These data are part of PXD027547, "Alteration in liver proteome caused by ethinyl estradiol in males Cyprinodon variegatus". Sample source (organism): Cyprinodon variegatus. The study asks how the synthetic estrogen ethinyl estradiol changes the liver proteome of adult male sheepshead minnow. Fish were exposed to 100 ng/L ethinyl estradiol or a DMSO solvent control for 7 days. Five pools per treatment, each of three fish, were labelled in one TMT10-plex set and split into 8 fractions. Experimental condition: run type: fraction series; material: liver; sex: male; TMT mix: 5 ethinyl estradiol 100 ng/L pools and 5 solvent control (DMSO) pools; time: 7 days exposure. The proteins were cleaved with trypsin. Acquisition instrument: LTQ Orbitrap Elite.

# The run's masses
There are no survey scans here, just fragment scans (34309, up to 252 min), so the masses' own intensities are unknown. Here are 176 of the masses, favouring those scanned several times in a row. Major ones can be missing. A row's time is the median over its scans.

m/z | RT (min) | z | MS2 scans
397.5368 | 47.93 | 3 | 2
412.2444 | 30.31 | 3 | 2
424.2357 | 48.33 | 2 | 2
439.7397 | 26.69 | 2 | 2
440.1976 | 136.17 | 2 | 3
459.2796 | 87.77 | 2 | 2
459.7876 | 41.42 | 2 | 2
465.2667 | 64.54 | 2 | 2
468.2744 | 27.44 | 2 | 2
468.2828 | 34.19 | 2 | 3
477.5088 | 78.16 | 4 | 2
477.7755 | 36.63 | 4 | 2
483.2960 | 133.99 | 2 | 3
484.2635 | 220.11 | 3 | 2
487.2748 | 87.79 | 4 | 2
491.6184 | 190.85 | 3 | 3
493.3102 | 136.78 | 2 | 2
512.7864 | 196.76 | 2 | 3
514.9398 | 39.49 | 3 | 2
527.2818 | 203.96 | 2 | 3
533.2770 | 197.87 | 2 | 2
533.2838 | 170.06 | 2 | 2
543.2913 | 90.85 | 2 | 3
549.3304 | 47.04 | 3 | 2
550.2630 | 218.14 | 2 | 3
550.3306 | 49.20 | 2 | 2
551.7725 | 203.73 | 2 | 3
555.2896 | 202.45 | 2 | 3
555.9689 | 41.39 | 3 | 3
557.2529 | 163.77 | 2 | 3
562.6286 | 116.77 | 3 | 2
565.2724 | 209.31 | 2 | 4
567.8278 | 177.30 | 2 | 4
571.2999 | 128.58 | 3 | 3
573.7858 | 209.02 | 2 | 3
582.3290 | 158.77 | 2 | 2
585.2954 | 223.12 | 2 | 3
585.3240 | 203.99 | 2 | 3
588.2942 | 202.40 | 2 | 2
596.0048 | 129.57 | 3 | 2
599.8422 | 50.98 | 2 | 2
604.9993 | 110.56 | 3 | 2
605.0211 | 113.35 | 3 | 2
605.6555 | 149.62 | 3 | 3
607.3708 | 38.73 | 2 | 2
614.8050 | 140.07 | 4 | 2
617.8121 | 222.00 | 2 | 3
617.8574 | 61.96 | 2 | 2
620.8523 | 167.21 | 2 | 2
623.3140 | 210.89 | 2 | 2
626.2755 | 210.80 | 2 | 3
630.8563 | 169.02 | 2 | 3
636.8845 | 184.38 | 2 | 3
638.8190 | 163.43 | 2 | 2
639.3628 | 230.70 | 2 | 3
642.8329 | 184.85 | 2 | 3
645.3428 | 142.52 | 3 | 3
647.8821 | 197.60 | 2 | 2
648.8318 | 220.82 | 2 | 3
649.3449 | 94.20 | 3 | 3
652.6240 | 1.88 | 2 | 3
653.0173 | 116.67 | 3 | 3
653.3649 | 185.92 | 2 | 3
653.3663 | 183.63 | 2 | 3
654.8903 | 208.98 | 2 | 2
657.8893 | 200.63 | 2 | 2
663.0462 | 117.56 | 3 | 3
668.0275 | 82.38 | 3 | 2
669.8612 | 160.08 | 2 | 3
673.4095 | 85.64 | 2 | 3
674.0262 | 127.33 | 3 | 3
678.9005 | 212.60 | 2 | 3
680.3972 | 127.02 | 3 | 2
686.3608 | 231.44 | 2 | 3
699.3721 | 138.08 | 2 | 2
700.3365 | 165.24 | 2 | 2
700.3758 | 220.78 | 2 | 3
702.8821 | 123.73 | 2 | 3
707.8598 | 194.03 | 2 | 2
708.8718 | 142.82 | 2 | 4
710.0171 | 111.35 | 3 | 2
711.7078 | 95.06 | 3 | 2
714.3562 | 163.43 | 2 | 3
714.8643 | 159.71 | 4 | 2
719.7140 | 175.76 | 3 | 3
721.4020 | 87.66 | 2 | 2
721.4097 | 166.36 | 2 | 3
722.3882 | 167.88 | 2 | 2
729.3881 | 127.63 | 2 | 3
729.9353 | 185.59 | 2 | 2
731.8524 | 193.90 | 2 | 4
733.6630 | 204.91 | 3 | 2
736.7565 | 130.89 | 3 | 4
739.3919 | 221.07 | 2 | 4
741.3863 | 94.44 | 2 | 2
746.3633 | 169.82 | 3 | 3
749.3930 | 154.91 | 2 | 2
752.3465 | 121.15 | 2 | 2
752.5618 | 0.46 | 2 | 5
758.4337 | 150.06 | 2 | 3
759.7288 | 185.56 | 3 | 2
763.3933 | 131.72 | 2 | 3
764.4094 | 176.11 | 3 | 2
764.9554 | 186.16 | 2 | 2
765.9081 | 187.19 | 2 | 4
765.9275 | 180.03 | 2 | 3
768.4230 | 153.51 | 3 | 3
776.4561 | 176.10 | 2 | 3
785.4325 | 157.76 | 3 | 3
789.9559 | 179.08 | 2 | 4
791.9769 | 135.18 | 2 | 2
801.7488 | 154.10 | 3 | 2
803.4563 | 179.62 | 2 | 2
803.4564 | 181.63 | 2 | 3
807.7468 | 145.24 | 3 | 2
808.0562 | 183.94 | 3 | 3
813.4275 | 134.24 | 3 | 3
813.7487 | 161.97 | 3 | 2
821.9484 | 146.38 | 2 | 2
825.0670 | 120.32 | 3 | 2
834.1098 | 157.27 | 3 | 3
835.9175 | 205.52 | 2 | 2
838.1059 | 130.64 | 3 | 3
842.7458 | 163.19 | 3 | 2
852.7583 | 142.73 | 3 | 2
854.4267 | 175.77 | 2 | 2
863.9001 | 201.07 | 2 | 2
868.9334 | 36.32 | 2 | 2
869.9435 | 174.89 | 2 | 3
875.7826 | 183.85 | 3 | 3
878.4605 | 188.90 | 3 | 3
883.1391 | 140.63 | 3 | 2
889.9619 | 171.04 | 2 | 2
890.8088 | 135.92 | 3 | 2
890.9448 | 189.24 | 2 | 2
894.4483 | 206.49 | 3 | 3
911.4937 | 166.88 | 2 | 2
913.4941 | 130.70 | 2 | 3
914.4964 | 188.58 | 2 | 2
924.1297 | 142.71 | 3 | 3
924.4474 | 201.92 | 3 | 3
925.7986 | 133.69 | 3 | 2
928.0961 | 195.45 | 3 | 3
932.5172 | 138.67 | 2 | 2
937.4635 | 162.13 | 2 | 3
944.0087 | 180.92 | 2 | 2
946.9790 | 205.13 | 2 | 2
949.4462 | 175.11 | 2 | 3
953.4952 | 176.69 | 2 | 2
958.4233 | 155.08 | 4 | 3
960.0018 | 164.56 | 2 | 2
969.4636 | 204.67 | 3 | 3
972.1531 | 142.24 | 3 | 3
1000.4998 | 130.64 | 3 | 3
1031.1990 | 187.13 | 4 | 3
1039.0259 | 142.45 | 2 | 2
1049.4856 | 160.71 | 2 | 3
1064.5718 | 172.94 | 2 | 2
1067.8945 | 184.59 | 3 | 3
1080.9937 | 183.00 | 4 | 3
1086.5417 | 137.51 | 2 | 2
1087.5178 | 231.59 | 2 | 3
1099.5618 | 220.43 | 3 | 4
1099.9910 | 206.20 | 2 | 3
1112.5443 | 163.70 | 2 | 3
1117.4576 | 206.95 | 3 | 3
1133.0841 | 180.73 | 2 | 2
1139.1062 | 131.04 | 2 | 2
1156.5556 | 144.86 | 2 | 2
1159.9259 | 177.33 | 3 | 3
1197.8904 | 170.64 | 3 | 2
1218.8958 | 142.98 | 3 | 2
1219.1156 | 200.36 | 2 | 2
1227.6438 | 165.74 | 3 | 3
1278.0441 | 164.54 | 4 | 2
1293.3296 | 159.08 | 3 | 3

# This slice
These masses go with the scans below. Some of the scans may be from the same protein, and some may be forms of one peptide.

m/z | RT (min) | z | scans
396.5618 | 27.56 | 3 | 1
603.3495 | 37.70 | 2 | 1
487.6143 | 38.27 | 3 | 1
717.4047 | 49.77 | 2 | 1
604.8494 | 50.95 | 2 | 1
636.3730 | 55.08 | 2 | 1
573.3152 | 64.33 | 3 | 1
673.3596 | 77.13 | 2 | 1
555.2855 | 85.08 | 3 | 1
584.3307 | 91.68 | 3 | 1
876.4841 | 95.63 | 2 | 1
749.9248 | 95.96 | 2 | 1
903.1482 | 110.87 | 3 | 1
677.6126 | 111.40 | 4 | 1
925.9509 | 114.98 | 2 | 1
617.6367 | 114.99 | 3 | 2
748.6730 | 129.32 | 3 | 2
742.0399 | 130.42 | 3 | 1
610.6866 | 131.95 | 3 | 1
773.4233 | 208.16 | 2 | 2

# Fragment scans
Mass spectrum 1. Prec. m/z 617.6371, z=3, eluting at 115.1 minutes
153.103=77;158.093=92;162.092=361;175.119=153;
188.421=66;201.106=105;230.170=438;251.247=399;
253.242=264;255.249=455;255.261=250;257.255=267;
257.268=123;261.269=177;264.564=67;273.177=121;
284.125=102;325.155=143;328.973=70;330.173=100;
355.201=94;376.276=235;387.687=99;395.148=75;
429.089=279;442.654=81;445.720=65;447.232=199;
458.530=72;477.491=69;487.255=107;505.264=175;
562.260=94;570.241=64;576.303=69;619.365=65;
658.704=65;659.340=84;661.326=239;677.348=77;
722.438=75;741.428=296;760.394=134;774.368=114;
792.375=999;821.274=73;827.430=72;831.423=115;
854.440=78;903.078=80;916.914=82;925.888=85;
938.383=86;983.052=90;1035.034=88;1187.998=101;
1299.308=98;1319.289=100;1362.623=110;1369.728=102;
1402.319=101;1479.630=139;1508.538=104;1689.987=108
Fragment annotation:
m/z 175.12: y1+ +R
m/z 447.23: y4+ +SNA
m/z 562.26: y5+ +D
m/z 661.33: y6+ +V
m/z 760.39: y7+ +V
m/z 831.42: y8+ +A
m/z 505.26: b3+ +[+229.1629]-MGS
m/z 576.30: b4+ +A
m/z 677.35: b5+ +T
m/z 792.38: b6+ +D
m/z 158.09: y1-NH3+
m/z 487.26: b3-H2O+
m/z 659.34: b5-H2O+
m/z 774.37: b6-H2O+
m/z 230.17: intact tag
Sequence: [+229.1629]-MGSATDPMAVVDSNAR (confidence 99%)

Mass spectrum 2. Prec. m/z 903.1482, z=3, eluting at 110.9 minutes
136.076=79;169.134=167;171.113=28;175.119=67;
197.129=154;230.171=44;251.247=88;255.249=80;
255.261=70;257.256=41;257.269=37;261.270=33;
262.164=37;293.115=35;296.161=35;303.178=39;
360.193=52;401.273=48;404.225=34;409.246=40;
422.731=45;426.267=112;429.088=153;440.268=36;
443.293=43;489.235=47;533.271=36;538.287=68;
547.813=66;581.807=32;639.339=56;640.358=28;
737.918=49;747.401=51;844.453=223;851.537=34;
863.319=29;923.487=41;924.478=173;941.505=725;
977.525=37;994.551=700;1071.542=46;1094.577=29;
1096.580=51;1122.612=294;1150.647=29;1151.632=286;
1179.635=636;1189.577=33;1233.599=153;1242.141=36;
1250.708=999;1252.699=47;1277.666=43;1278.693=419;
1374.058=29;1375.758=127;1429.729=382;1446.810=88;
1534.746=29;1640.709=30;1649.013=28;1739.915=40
Fragment annotation:
m/z 175.12: y1+ +R
m/z 303.18: y2+ +Q
m/z 404.23: y3+ +T
m/z 533.27: y4+ +E
m/z 747.40: y6+ +TL
m/z 844.45: y7+ +P
m/z 422.73: y7++
m/z 941.51: y8+ +P
m/z 1233.60: y10+ +YE
m/z 1429.73: y12+ +PV
m/z 443.29: b2+ +[+229.1629]-GR
m/z 440.27: b6++
m/z 994.55: b7+ +D
m/z 1122.61: b8+ +Q
m/z 1179.64: b9+ +G
m/z 1278.69: b10+ +V
m/z 1375.76: b11+ +P
m/z 737.92: b12++ +V
m/z 923.49: y8-H2O+
m/z 924.48: y8-NH3+
m/z 426.27: b2-NH3+
m/z 262.16: b3-NH3++
m/z 977.53: b7-NH3+
m/z 581.81: b9-NH3++
m/z 1151.63: a9+
m/z 1250.71: a10+
m/z 169.13: internal-VP-CO
m/z 197.13: internal-VP
m/z 293.12: internal-YE
m/z 296.16: internal-PPT
m/z 360.19: internal-PVY
m/z 409.25: internal-PPTL
m/z 489.24: internal-PVYE
m/z 538.29: internal-PPTLE
m/z 639.34: internal-PPTLET
m/z 136.08: immonium Y
m/z 230.17: intact tag
Sequence: [+229.1629]-GRPPLEDQGVPVYEPPTLETQR (confidence 99%)

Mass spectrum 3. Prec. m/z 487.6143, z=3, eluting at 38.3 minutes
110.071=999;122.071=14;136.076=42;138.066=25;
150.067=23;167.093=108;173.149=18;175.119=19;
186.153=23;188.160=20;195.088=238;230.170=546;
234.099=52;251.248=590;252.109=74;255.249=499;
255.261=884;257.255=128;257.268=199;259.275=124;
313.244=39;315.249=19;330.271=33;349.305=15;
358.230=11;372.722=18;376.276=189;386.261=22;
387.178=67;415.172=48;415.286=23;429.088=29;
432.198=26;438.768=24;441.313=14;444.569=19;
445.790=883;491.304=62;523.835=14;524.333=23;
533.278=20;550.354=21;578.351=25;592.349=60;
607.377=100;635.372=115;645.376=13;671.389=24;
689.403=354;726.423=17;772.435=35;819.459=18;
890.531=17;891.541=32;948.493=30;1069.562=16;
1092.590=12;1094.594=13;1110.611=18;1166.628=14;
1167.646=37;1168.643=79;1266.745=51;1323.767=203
Fragment annotation:
m/z 376.28: y1+ +K[+229.1629]
m/z 491.30: y2+ +D
m/z 592.35: y3+ +T
m/z 689.40: y4+ +P
m/z 523.84: y5++ +K[+229.1629]
m/z 1266.75: y7+ +GY
m/z 1323.77: y8+ +G
m/z 195.09: b2+ +HG
m/z 252.11: b3+ +G
m/z 415.17: b4+ +Y
m/z 772.44: b5+ +K[+229.1629]
m/z 671.39: y4-H2O+
m/z 234.10: b3-H2O+
m/z 167.09: a2+
m/z 387.18: a4+
m/z 578.35: internal-GYK[+229.1629]
m/z 635.37: internal-GGYK[+229.1629]
m/z 110.07: immonium H
m/z 136.08: immonium Y
m/z 230.17: intact tag
Sequence: HGGYK[+229.1629]PTDK[+229.1629] (confidence 99%)

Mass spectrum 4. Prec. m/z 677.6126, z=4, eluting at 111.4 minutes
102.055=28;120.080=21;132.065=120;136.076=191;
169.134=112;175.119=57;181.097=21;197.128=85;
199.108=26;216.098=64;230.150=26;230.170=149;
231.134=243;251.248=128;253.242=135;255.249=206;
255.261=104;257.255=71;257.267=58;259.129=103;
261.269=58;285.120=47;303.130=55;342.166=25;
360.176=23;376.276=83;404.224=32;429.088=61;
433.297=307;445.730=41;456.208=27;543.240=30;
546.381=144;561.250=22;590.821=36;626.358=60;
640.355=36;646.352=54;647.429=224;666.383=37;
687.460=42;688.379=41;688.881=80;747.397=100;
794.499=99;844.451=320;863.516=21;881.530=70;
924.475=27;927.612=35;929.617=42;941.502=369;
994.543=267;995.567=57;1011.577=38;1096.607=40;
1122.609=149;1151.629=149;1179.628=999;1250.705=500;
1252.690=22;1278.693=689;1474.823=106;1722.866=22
Same neutral mass as scan 2, at another charge. Shared peaks include scan 2's b8+, b9+, b10+, y1+, y3+, y6+, y7+ and y8+.
Fragment annotation:
m/z 175.12: y1+ +R
m/z 404.22: y3+ +TQ
m/z 646.35: y5+ +LE
m/z 747.40: y6+ +T
m/z 844.45: y7+ +P
m/z 941.50: y8+ +P
m/z 994.54: b7+
m/z 1122.61: b8+ +Q
m/z 1179.63: b9+ +G
m/z 1278.69: b10+ +V
m/z 688.38: b11++ +P
m/z 1474.82: b12+ +V
m/z 924.48: y8-NH3+
m/z 1151.63: a9+
m/z 1250.71: a10+
m/z 169.13: internal-VP-CO
m/z 181.10: internal-PT-H2O
m/z 197.13: internal-VP
m/z 199.11: internal-PT
m/z 102.06: immonium E
m/z 136.08: immonium Y
m/z 230.17: intact tag
Sequence: [+229.1629]-GRPPLEDQGVPVYEPPTLETQR (confidence 99%)

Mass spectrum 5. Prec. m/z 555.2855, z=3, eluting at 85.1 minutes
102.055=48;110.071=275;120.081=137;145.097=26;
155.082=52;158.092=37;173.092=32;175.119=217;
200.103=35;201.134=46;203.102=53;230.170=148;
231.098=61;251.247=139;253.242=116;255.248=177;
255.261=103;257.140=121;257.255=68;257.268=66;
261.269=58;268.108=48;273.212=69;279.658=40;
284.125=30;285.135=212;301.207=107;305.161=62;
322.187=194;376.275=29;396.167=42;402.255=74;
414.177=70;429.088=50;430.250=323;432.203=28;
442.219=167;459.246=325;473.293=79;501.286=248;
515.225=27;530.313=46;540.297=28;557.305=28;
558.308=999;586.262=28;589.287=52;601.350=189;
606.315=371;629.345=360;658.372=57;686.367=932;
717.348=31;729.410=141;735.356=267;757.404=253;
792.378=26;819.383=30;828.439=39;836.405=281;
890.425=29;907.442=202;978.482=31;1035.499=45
Fragment annotation:
m/z 175.12: y1+ +R
m/z 322.19: y2+ +F
m/z 459.25: y3+ +H
m/z 606.32: y4+ +F
m/z 735.36: y5+ +E
m/z 836.41: y6+ +T
m/z 907.44: y7+ +A
m/z 978.48: y8+ +A
m/z 1035.50: y9+ +G
m/z 301.21: b1+ +[+229.1629]-A
m/z 430.25: b2+ +E
m/z 501.29: b3+ +A
m/z 558.31: b4+ +G
m/z 629.35: b5+ +A
m/z 686.37: b6+ +G
m/z 757.40: b7+ +A
m/z 828.44: b8+ +A
m/z 158.09: y1-NH3+
m/z 305.16: y2-NH3+
m/z 442.22: y3-NH3+
m/z 589.29: y4-NH3+
m/z 717.35: y5-H2O+
m/z 819.38: y6-NH3+
m/z 540.30: b4-H2O+
m/z 273.21: a1+
m/z 402.26: a2+
m/z 473.29: a3+
m/z 530.31: a4+
m/z 601.35: a5+
m/z 658.37: a6+
m/z 729.41: a7+
m/z 145.10: internal-AT-CO
m/z 155.08: internal-AT-H2O
m/z 173.09: internal-AT
m/z 200.10: internal-AGA
m/z 203.10: internal-TE-CO
m/z 231.10: internal-TE
m/z 257.14: internal-FH-CO
m/z 285.14: internal-FH
m/z 396.17: internal-EFH-H2O
m/z 414.18: internal-EFH
m/z 432.20: internal-FHF
m/z 515.23: internal-TEFH
m/z 102.06: immonium E
m/z 110.07: immonium H
m/z 120.08: immonium F
m/z 230.17: intact tag
Sequence: [+229.1629]-AEAGAGAATEFHFR (confidence 99%)

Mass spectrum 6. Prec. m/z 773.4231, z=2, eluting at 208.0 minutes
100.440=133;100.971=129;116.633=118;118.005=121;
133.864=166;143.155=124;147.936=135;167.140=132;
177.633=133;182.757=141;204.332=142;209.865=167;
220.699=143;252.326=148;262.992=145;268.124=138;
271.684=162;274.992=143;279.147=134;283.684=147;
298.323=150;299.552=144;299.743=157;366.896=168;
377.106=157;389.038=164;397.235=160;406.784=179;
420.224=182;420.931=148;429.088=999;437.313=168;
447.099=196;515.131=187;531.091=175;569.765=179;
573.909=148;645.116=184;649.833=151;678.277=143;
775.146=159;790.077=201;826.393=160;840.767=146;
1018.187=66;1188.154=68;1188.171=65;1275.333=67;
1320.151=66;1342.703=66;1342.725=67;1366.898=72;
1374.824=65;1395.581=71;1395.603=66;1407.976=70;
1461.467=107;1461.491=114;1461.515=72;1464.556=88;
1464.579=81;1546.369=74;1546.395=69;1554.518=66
Fragment annotation: -
Sequence: none found

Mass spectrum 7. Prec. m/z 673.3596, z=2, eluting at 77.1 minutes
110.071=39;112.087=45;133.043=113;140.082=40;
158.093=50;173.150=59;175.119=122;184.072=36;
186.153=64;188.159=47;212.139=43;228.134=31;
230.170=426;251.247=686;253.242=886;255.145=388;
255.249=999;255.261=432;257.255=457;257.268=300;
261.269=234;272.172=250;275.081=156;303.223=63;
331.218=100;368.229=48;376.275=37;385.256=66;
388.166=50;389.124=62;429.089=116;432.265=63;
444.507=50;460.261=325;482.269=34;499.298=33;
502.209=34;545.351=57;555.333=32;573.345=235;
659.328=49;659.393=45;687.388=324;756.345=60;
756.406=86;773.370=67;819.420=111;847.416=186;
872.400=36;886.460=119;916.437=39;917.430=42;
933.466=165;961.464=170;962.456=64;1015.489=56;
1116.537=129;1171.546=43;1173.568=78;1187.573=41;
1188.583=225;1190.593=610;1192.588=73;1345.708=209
Fragment annotation:
m/z 175.12: y1+ +R
m/z 272.17: y2+ +P
m/z 385.26: y3+ +L
m/z 499.30: y4+ +N
m/z 659.33: y5+ +C[+57.0215]
m/z 773.37: y6+ +N
m/z 886.46: y7+ +L
m/z 331.22: b1+ +[+229.1629]-T
m/z 460.26: b2+ +E
m/z 573.35: b3+ +L
m/z 687.39: b4+ +N
m/z 847.42: b5+ +C[+57.0215]
m/z 961.46: b6+ +N
m/z 158.09: y1-NH3+
m/z 255.15: y2-NH3+
m/z 368.23: y3-NH3+
m/z 482.27: y4-NH3+
m/z 756.35: y6-NH3+
m/z 555.33: b3-H2O+
m/z 303.22: a1+
m/z 432.27: a2+
m/z 545.35: a3+
m/z 659.39: a4+
m/z 819.42: a5+
m/z 933.47: a6+
m/z 1345.71: precursor+
m/z 388.17: internal-LNC[+57.0215]
m/z 389.12: internal-NC[+57.0215]N
m/z 502.21: internal-LNC[+57.0215]N
m/z 112.09: immonium R-NH3
m/z 133.04: immonium C(cam)
m/z 230.17: intact tag
Sequence: [+229.1629]-TELNC[+57.0215]NLPR (confidence 99%)

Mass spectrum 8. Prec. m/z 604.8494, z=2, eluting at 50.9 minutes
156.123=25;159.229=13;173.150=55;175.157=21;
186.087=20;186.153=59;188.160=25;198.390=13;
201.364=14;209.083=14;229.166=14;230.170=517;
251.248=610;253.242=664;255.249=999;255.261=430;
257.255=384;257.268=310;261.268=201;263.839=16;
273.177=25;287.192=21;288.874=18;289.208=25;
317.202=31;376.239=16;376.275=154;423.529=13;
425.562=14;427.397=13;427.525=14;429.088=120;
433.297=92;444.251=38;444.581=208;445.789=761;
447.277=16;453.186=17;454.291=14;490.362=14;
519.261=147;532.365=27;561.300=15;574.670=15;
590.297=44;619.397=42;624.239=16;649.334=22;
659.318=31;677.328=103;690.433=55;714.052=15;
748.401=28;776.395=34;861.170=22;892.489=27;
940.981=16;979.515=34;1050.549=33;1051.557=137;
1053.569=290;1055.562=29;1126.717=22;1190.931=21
Fragment annotation:
m/z 376.28: y1+ +K[+229.1629]
m/z 433.30: y2+ +G
m/z 532.37: y3+ +V
m/z 619.40: y4+ +S
m/z 690.43: y5+ +A
m/z 892.49: y7+ +SD
m/z 317.20: b1+ +[+229.1629]-S
m/z 519.26: b3+ +SD
m/z 590.30: b4+ +A
m/z 677.33: b5+ +S
m/z 776.40: b6+ +V
m/z 659.32: b5-H2O+
m/z 289.21: a1+
m/z 376.24: a2+
m/z 649.33: a5+
m/z 748.40: a6+
m/z 230.17: intact tag
Sequence: [+229.1629]-SSDASVGK[+229.1629] (confidence 90%)

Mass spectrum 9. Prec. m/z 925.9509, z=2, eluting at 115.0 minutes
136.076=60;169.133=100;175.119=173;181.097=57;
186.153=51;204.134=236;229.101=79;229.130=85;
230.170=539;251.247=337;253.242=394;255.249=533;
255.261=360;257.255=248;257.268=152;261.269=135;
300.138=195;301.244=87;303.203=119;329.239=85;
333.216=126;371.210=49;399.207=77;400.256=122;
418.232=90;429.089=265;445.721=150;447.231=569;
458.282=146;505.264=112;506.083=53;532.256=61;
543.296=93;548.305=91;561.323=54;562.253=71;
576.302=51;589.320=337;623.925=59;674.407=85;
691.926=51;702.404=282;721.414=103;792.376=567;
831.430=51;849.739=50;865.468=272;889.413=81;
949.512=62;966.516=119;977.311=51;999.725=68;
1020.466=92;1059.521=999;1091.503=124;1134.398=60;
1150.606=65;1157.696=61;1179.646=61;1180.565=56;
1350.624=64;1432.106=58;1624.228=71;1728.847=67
The same neutral mass as scan 1, at another charge and at about the same time. Shared peaks include that scan's b3+, b4+, b6+, y1+, y4+, y5+ and y8+.
Fragment annotation:
m/z 175.12: y1+ +R
m/z 447.23: y4+ +SNA
m/z 562.25: y5+ +D
m/z 831.43: y8+ +AVV
m/z 1059.52: y10+ +PM
m/z 418.23: b2+ +[+229.1629]-MG
m/z 505.26: b3+ +S
m/z 576.30: b4+ +A
m/z 792.38: b6+ +TD
m/z 1020.47: b8+ +PM
m/z 1091.50: b9+ +A
m/z 229.13: y2-NH3+
m/z 333.22: a1+
m/z 548.31: a4+
m/z 300.14: internal-PMA
m/z 399.21: internal-PMAV
m/z 230.17: intact tag
Sequence: [+229.1629]-MGSATDPMAVVDSNAR (confidence 99%)

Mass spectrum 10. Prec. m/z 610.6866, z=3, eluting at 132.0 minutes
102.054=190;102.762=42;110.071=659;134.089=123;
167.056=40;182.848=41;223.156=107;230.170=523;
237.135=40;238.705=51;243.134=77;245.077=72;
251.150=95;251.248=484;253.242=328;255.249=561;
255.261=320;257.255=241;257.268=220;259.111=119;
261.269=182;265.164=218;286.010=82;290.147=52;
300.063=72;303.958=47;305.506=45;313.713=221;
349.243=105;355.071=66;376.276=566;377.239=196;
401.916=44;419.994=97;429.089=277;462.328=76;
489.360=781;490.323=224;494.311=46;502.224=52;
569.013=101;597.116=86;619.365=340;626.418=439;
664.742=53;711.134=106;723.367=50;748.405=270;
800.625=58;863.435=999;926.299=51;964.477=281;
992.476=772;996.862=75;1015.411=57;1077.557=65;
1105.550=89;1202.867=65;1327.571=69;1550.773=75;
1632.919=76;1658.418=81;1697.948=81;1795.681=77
Fragment annotation:
m/z 376.28: y1+ +K[+229.1629]
m/z 489.36: y2+ +L
m/z 626.42: y3+ +H
m/z 313.71: y3++
m/z 377.24: b1+ +[+229.1629]-F
m/z 490.32: b2+ +I
m/z 619.37: b3+ +E
m/z 748.41: b4+ +E
m/z 863.44: b5+ +D
m/z 992.48: b6+ +E
m/z 349.24: a1+
m/z 462.33: a2+
m/z 964.48: a6+
m/z 223.16: internal-HL-CO
m/z 237.14: internal-VH
m/z 243.13: internal-IE
m/z 245.08: internal-ED
m/z 251.15: internal-HL
m/z 102.05: immonium E
m/z 110.07: immonium H
m/z 230.17: intact tag
Sequence: [+229.1629]-FIEEDELVHLK[+229.1629] (confidence 99%)

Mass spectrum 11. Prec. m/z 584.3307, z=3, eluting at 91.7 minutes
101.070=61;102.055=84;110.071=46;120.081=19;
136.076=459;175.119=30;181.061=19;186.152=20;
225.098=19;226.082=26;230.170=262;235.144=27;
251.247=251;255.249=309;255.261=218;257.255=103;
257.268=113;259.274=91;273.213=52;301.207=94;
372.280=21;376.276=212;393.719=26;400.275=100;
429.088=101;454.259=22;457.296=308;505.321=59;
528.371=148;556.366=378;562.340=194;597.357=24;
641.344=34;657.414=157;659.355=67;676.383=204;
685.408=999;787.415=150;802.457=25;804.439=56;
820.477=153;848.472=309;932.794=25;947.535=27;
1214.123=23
Fragment annotation:
m/z 376.28: y1+ +K[+229.1629]
m/z 505.32: y2+ +E
m/z 562.34: y3+ +G
m/z 676.38: y4+ +N
m/z 804.44: y5+ +Q
m/z 301.21: b1+ +[+229.1629]-A
m/z 400.28: b2+ +V
m/z 457.30: b3+ +G
m/z 556.37: b4+ +V
m/z 685.41: b5+ +E
m/z 848.47: b6+ +Y
m/z 947.54: b7+ +V
m/z 659.36: y4-NH3+
m/z 787.42: y5-NH3+
m/z 393.72: y5-H2O++
m/z 273.21: a1+
m/z 372.28: a2+
m/z 528.37: a4+
m/z 657.41: a5+
m/z 820.48: a6+
m/z 101.07: immonium Q
m/z 102.06: immonium E
m/z 136.08: immonium Y
m/z 230.17: intact tag
Sequence: [+229.1629]-AVGVEYVQNGEK[+229.1629] (confidence 99%)

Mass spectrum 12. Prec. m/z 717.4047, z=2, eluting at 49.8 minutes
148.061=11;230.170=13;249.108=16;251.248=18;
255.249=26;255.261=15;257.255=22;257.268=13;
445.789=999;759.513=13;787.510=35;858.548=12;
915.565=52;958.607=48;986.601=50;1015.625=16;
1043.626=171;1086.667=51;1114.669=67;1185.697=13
Fragment annotation:
m/z 148.06: y1+ +E
m/z 249.11: y2+ +T
m/z 787.51: b3+ +[+229.1629]-K[+229.1629]AE
m/z 858.55: b4+ +A
m/z 915.57: b5+ +G
m/z 986.60: b6+ +A
m/z 1043.63: b7+ +G
m/z 1114.67: b8+ +A
m/z 1185.70: b9+ +A
m/z 759.51: a3+
m/z 958.61: a6+
m/z 1015.63: a7+
m/z 1086.67: a8+
m/z 230.17: intact tag
Sequence: [+229.1629]-K[+229.1629]AEAGAGAATE (confidence 99%)

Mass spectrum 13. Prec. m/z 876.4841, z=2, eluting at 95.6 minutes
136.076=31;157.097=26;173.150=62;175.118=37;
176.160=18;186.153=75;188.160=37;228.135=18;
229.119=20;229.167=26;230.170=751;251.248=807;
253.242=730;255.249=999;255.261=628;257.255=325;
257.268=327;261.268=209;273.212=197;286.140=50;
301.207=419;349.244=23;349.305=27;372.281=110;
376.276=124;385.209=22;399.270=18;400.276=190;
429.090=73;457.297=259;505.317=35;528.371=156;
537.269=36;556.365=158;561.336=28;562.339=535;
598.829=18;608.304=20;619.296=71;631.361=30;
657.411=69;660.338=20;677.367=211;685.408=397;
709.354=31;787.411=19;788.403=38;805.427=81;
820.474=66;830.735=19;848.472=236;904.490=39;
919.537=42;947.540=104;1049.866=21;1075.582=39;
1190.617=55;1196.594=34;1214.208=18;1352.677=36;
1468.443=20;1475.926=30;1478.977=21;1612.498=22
Compared with scan 11, this peptide measures about 0.98 Da heavier. Shared peaks include that scan's b3+, b4+, b5+, b6+, b7+, y1+, y2+ and y3+. Shifted by that mass: that scan's y4+ to 677.37, y5+ to 805.43.
Fragment annotation:
m/z 376.28: y1+ +K[+229.1629]
m/z 505.32: y2+ +E
m/z 562.34: y3+ +G
m/z 677.37: y4+ +N[+0.9840]
m/z 805.43: y5+ +Q
m/z 904.49: y6+ +V
m/z 1196.59: y8+ +EY
m/z 1352.68: y10+ +GV
m/z 301.21: b1+ +[+229.1629]-A
m/z 400.28: b2+ +V
m/z 457.30: b3+ +G
m/z 556.37: b4+ +V
m/z 685.41: b5+ +E
m/z 848.47: b6+ +Y
m/z 947.54: b7+ +V
m/z 1190.62: b9+ +QN[+0.9840]
m/z 660.34: y4-NH3+
m/z 787.41: y5-H2O+
m/z 788.40: y5-NH3+
m/z 273.21: a1+
m/z 372.28: a2+
m/z 528.37: a4+
m/z 657.41: a5+
m/z 820.47: a6+
m/z 286.14: internal-GVE
m/z 385.21: internal-VGVE
m/z 136.08: immonium Y
m/z 230.17: intact tag
Sequence: [+229.1629]-AVGVEYVQN[+0.9840]GEK[+229.1629] (confidence 99%)

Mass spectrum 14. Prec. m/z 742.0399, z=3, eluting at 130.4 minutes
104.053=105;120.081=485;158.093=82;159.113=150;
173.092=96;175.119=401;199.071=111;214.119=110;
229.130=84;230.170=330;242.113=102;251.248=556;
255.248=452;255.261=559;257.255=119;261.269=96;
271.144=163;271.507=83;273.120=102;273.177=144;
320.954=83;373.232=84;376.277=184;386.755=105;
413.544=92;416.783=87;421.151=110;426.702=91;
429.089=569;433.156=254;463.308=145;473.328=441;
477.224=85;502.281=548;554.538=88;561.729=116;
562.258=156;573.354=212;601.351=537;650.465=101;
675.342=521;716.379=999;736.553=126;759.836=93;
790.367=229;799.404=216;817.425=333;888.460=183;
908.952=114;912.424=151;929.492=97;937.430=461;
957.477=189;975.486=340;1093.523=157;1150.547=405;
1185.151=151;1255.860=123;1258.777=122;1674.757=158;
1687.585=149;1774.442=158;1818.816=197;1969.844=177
Fragment annotation:
m/z 175.12: y1+ +R
m/z 562.26: y5+
m/z 675.34: y6+ +I
m/z 790.37: y7+ +D
m/z 937.43: y8+ +F
m/z 1093.52: y10+ +GV
m/z 1150.55: y11+ +G
m/z 502.28: b4+
m/z 601.35: b5+ +V
m/z 716.38: b6+ +D
m/z 817.43: b7+ +T
m/z 888.46: b8+ +A
m/z 975.49: b9+ +S
m/z 158.09: y1-NH3+
m/z 273.12: y2-NH3+
m/z 957.48: b9-H2O+
m/z 573.35: a5+
m/z 173.09: internal-TA
m/z 214.12: internal-GGV
m/z 120.08: immonium F
m/z 230.17: intact tag
Sequence: [+229.1629]-GTGGVDTASVGGVFDISNADR (confidence 99%)

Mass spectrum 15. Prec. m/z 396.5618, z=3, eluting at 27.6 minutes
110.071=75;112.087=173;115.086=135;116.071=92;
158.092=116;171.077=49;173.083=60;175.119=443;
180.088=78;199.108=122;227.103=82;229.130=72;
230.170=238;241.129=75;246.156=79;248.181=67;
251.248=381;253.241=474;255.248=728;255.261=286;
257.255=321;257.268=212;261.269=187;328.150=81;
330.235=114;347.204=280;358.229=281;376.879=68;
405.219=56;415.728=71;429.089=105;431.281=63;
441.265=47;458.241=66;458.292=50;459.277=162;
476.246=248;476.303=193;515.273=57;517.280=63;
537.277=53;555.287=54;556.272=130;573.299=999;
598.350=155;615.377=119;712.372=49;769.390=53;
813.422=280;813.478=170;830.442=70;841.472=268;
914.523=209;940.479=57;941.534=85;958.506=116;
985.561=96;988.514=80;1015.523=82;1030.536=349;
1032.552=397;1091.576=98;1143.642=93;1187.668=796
Fragment annotation:
m/z 175.12: y1+ +R
m/z 246.16: y2+ +A
m/z 347.20: y3+ +T
m/z 476.25: y4+ +E
m/z 573.30: y5+ +P
m/z 830.44: y7+ +TR
m/z 415.73: y7++
m/z 358.23: b1+ +[+229.1629]-Q
m/z 459.28: b2+ +T
m/z 615.38: b3+ +R
m/z 841.47: b5+ +PE
m/z 158.09: y1-NH3+
m/z 229.13: y2-NH3+
m/z 555.29: y5-H2O+
m/z 556.27: y5-NH3+
m/z 712.37: y6-NH3+
m/z 813.42: y7-NH3+
m/z 441.27: b2-H2O+
m/z 598.35: b3-NH3+
m/z 330.24: a1+
m/z 431.28: a2+
m/z 813.48: a5+
m/z 1187.67: precursor+
m/z 328.15: internal-PET
m/z 112.09: immonium R-NH3
m/z 230.17: intact tag
Sequence: [+229.1629]-QTRPETAR (confidence 99%)

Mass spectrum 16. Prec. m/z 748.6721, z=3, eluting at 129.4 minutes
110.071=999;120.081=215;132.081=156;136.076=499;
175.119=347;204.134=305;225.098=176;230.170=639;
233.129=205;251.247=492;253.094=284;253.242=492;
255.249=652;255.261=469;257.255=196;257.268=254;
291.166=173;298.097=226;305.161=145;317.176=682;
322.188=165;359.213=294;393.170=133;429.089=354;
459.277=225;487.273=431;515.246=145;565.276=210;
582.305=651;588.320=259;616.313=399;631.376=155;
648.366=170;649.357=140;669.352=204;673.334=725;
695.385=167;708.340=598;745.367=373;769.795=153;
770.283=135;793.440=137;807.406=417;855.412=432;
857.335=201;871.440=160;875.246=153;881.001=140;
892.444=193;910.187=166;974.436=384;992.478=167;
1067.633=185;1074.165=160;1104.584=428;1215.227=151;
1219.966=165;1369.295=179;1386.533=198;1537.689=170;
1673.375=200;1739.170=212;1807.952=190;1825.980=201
Fragment annotation:
m/z 175.12: y1+ +R
m/z 322.19: y2+ +F
m/z 582.31: y4+ +PY
m/z 695.39: y5+ +L
m/z 855.41: y6+ +C[+57.0215]
m/z 992.48: y7+ +H
m/z 359.21: b1+ +[+229.1629]-E
m/z 487.27: b3+ +GA
m/z 616.31: b4+ +E
m/z 673.33: b5+ +G
m/z 974.44: b7+ +WD
m/z 305.16: y2-NH3+
m/z 565.28: y4-NH3+
m/z 459.28: a3+
m/z 588.32: a4+
m/z 110.07: immonium H
m/z 120.08: immonium F
m/z 136.08: immonium Y
m/z 230.17: intact tag
Sequence: [+229.1629]-EGAEGWDYDHC[+57.0215]LPYFR (confidence 99%)

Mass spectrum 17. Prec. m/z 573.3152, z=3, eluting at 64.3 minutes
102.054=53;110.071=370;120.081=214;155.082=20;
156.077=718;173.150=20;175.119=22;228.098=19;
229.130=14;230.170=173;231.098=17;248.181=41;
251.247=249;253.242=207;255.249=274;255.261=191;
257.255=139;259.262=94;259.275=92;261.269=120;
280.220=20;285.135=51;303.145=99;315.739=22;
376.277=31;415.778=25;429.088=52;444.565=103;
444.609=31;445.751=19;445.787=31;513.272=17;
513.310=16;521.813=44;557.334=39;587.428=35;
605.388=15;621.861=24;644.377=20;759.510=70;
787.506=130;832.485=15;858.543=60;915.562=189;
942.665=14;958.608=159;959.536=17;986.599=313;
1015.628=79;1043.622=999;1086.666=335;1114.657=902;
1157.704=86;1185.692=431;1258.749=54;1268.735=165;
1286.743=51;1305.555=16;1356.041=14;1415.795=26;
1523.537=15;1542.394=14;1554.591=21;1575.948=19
Against scan 12, the neutral mass is about 284.13 Da heavier. Shared peaks include scan 12's b3+, b4+, b5+, b6+, b7+, b8+ and b9+.
Fragment annotation:
m/z 156.08: y1+ +H
m/z 303.15: y2+ +F
m/z 587.43: b1+ +[+229.1629]-K[+229.1629]
m/z 787.51: b3+ +AE
m/z 858.54: b4+ +A
m/z 915.56: b5+ +G
m/z 986.60: b6+ +A
m/z 1043.62: b7+ +G
m/z 1114.66: b8+ +A
m/z 1185.69: b9+ +A
m/z 1286.74: b10+ +T
m/z 1415.80: b11+ +E
m/z 285.14: y2-H2O+
m/z 513.31: b7-H2O++
m/z 1268.74: b10-H2O+
m/z 759.51: a3+
m/z 958.61: a6+
m/z 1015.63: a7+
m/z 1086.67: a8+
m/z 1157.70: a9+
m/z 1258.75: a10+
m/z 231.10: internal-TE
m/z 102.05: immonium E
m/z 110.07: immonium H
m/z 120.08: immonium F
m/z 230.17: intact tag
Sequence: [+229.1629]-K[+229.1629]AEAGAGAATEFH (confidence 99%)

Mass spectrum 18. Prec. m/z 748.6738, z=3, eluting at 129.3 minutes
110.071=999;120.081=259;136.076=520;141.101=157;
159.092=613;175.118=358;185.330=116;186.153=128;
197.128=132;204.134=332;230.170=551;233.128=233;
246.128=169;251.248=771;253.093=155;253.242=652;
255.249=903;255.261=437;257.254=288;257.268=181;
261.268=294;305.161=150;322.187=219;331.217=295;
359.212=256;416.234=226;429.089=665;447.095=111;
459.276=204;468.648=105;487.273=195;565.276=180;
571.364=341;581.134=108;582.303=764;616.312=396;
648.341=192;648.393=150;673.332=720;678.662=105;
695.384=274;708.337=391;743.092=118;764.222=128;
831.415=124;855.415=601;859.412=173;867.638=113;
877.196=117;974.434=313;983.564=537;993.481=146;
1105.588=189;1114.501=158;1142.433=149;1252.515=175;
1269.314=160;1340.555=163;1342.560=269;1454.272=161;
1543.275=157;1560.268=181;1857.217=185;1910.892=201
Same precursor as scan 16 and at about the same time. Shared peaks include that scan's b4+, b5+, b7+, y1+, y2+, y4+, y5+ and y6+.
Fragment annotation:
m/z 175.12: y1+ +R
m/z 322.19: y2+ +F
m/z 582.30: y4+ +PY
m/z 695.38: y5+ +L
m/z 855.42: y6+ +C[+57.0215]
m/z 359.21: b1+ +[+229.1629]-E
m/z 416.23: b2+ +G
m/z 487.27: b3+ +A
m/z 616.31: b4+ +E
m/z 673.33: b5+ +G
m/z 859.41: b6+ +W
m/z 974.43: b7+ +D
m/z 1252.52: b9+ +YD
m/z 305.16: y2-NH3+
m/z 565.28: y4-NH3+
m/z 331.22: a1+
m/z 459.28: a3+
m/z 831.42: a6+
m/z 253.09: internal-DH
m/z 110.07: immonium H
m/z 120.08: immonium F
m/z 136.08: immonium Y
m/z 159.09: immonium W
m/z 230.17: intact tag
Sequence: [+229.1629]-EGAEGWDYDHC[+57.0215]LPYFR (confidence 99%)

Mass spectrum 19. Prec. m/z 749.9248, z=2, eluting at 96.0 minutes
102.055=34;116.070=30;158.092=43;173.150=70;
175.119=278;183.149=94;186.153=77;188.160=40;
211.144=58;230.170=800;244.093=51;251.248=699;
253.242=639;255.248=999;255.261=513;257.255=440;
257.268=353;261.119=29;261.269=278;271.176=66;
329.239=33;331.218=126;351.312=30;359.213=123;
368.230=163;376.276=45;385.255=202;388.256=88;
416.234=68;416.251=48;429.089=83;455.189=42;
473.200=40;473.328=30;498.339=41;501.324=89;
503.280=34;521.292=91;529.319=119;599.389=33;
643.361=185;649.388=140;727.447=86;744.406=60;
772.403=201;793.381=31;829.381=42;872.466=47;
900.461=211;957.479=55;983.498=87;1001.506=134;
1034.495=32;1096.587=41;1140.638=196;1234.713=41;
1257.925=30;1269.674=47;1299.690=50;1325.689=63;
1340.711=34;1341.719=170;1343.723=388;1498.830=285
Fragment annotation:
m/z 175.12: y1+ +R
m/z 385.26: y3+ +PL
m/z 498.34: y4+ +I
m/z 599.39: y5+ +T
m/z 727.45: y6+ +Q
m/z 1140.64: y10+
m/z 359.21: b1+ +[+229.1629]-E
m/z 416.23: b2+ +G
m/z 529.32: b3+ +I
m/z 643.36: b4+ +N
m/z 772.40: b5+ +E
m/z 900.46: b6+ +Q
m/z 1001.51: b7+ +T
m/z 158.09: y1-NH3+
m/z 271.18: y2-NH3+
m/z 368.23: y3-NH3+
m/z 983.50: b7-H2O+
m/z 1096.59: b8-H2O+
m/z 331.22: a1+
m/z 501.32: a3+
m/z 744.41: a5+
m/z 872.47: a6+
m/z 473.20: internal-NEQT
m/z 102.06: immonium E
m/z 230.17: intact tag
Sequence: [+229.1629]-EGINEQTIPLR (confidence 99%)

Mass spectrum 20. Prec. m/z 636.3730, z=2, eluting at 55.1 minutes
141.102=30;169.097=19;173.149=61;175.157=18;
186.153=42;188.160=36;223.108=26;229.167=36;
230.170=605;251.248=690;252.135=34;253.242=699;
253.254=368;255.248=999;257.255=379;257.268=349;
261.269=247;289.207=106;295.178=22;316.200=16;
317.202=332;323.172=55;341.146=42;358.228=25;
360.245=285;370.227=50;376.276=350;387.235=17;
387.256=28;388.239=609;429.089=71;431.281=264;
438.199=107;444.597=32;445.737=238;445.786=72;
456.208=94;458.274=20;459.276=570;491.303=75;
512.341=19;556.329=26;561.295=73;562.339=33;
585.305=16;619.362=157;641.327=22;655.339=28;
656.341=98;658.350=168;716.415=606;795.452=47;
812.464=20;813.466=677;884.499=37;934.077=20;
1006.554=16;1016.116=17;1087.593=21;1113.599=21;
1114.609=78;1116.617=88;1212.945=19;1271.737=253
Fragment annotation:
m/z 376.28: y1+ +K[+229.1629]
m/z 491.30: y2+ +D
m/z 562.34: y3+ +A
m/z 619.36: y4+ +G
m/z 716.42: y5+ +P
m/z 813.47: y6+ +P
m/z 884.50: y7+ +A
m/z 317.20: b1+ +[+229.1629]-S
m/z 388.24: b2+ +A
m/z 459.28: b3+ +A
m/z 556.33: b4+ +P
m/z 795.45: y6-H2O+
m/z 370.23: b2-H2O+
m/z 289.21: a1+
m/z 360.25: a2+
m/z 431.28: a3+
m/z 1271.74: precursor+
m/z 252.14: internal-PPG
m/z 323.17: internal-APPG
m/z 341.15: internal-PGAD
m/z 438.20: internal-PPGAD
m/z 230.17: intact tag
Sequence: [+229.1629]-SAAPPGADK[+229.1629] (confidence 99%)

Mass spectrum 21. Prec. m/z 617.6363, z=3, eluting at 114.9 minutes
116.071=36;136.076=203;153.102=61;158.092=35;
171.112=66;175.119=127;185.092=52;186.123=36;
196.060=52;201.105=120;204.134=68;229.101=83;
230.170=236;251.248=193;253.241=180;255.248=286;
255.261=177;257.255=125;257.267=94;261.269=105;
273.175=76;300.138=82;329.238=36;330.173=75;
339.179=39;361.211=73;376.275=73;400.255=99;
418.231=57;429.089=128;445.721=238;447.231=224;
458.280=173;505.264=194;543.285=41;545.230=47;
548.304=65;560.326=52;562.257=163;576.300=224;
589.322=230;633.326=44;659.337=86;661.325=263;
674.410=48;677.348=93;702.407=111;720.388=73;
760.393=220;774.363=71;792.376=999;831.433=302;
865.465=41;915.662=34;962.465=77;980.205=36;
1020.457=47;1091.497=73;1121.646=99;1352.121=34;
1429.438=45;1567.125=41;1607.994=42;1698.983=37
Same neutral mass as scan 9, at another charge and at about the same time. Recurring here: scan 9's b4+, b6+, b8+, b9+, y1+, y4+, y5+ and y8+.
Fragment annotation:
m/z 175.12: y1+ +R
m/z 447.23: y4+ +SNA
m/z 562.26: y5+ +D
m/z 661.33: y6+ +V
m/z 760.39: y7+ +V
m/z 831.43: y8+ +A
m/z 962.47: y9+ +M
m/z 361.21: b1+ +[+229.1629]-M
m/z 418.23: b2+ +G
m/z 505.26: b3+ +S
m/z 576.30: b4+ +A
m/z 677.35: b5+ +T
m/z 792.38: b6+ +D
m/z 1020.46: b8+ +PM
m/z 1091.50: b9+ +A
m/z 158.09: y1-NH3+
m/z 545.23: y5-NH3+
m/z 659.34: b5-H2O+
m/z 774.36: b6-H2O+
m/z 548.30: a4+
m/z 171.11: internal-AV
m/z 201.11: internal-PM-CO
m/z 229.10: internal-PM
m/z 300.14: internal-PMA
m/z 230.17: intact tag
Sequence: [+229.1629]-MGSATDPMAVVDSNAR (confidence 99%)

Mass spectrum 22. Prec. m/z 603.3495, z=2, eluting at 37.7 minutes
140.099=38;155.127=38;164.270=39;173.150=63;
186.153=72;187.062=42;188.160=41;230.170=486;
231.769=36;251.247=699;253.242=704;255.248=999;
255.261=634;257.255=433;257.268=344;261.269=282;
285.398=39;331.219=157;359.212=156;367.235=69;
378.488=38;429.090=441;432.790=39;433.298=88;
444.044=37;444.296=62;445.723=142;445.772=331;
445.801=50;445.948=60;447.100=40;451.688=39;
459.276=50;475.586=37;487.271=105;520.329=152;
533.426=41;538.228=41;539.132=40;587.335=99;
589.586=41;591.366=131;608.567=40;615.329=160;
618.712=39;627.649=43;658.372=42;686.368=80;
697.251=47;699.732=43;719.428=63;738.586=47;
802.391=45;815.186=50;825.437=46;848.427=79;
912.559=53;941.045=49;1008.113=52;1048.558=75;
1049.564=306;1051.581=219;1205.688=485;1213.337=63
Fragment annotation:
m/z 433.30: y2+ +GK[+229.1629]
m/z 520.33: y3+ +S
m/z 591.37: y4+ +A
m/z 719.43: y5+ +Q
m/z 359.21: b1+ +[+229.1629]-E
m/z 487.27: b2+ +Q
m/z 615.33: b3+ +Q
m/z 686.37: b4+ +A
m/z 331.22: a1+
m/z 459.28: a2+
m/z 587.34: a3+
m/z 658.37: a4+
m/z 1205.69: precursor+
m/z 230.17: intact tag
Sequence: [+229.1629]-EQQASGK[+229.1629] (confidence 90%)

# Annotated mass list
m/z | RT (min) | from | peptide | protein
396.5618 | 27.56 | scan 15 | [+229.1629]-QTRPETAR | Ribosomal protein S10 (A0A3Q2FWB5)
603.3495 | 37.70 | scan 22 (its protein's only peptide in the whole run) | [+229.1629]-EQQASGK[+229.1629] | Eukaryotic translation initiation factor 2A (A0A3Q2C732) (rests on one peptide)
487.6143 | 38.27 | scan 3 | HGGYK[+229.1629]PTDK[+229.1629] | CKM
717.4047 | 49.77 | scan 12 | [+229.1629]-K[+229.1629]AEAGAGAATE | Ribosomal protein S10 (A0A3Q2FWB5)
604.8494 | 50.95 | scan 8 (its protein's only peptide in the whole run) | [+229.1629]-SSDASVGK[+229.1629] | Myeloid differentiation primary response protein MyD88 (A0A3Q2DIB3) (rests on one peptide)
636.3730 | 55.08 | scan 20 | [+229.1629]-SAAPPGADK[+229.1629] | Ribosomal protein S10 (A0A3Q2FWB5)
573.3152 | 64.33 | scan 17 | [+229.1629]-K[+229.1629]AEAGAGAATEFH | Ribosomal protein S10 (A0A3Q2FWB5)
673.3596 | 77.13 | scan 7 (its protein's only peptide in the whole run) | [+229.1629]-TELNC[+57.0215]NLPR | Cordon-bleu WH2 repeat protein like 1 (A0A3Q2C8X7) (rests on one peptide)
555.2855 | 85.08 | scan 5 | [+229.1629]-AEAGAGAATEFHFR | Ribosomal protein S10 (A0A3Q2FWB5)
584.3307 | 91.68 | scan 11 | [+229.1629]-AVGVEYVQNGEK[+229.1629] | Choline dehydrogenase (A0A3Q2FCK5)
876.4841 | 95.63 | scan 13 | [+229.1629]-AVGVEYVQN[+0.9840]GEK[+229.1629] | Choline dehydrogenase (A0A3Q2FCK5)
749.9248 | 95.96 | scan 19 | [+229.1629]-EGINEQTIPLR | Proteasome subunit beta (A0A3Q2CSY2)
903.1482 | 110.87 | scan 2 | [+229.1629]-GRPPLEDQGVPVYEPPTLETQR | Choline dehydrogenase (A0A3Q2FCK5)
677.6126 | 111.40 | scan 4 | [+229.1629]-GRPPLEDQGVPVYEPPTLETQR | Choline dehydrogenase (A0A3Q2FCK5)
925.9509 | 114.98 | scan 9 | [+229.1629]-MGSATDPMAVVDSNAR | Choline dehydrogenase (A0A3Q2FCK5)
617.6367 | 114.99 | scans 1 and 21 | [+229.1629]-MGSATDPMAVVDSNAR | Choline dehydrogenase (A0A3Q2FCK5)
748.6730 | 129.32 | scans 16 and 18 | [+229.1629]-EGAEGWDYDHC[+57.0215]LPYFR | Choline dehydrogenase (A0A3Q2FCK5)
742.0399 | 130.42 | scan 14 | [+229.1629]-GTGGVDTASVGGVFDISNADR | CKM
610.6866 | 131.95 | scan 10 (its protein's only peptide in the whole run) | [+229.1629]-FIEEDELVHLK[+229.1629] | Paraoxonase (A0A3Q2CMT1) (rests on one peptide)
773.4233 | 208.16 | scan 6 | unassigned | -

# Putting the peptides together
- Scans 1, 2, 4, 9, 11, 13, 16, 18 and 21: 4 peptides of Choline dehydrogenase (A0A3Q2FCK5). These scans cover residues 164-179, 283-294, 529-544 and 584-605 of its 605 residues.
- Scans 3 and 14: 2 peptides of creatine kinase (CKM, A0A3Q2D194). These scans cover residues 98-106 and 322-342 of its 382 residues.
- Scans 5, 12, 15, 17 and 20: 5 peptides of Ribosomal protein S10 (A0A3Q2FWB5). These scans cover residues 97-104 and 131-154 of its 166 residues.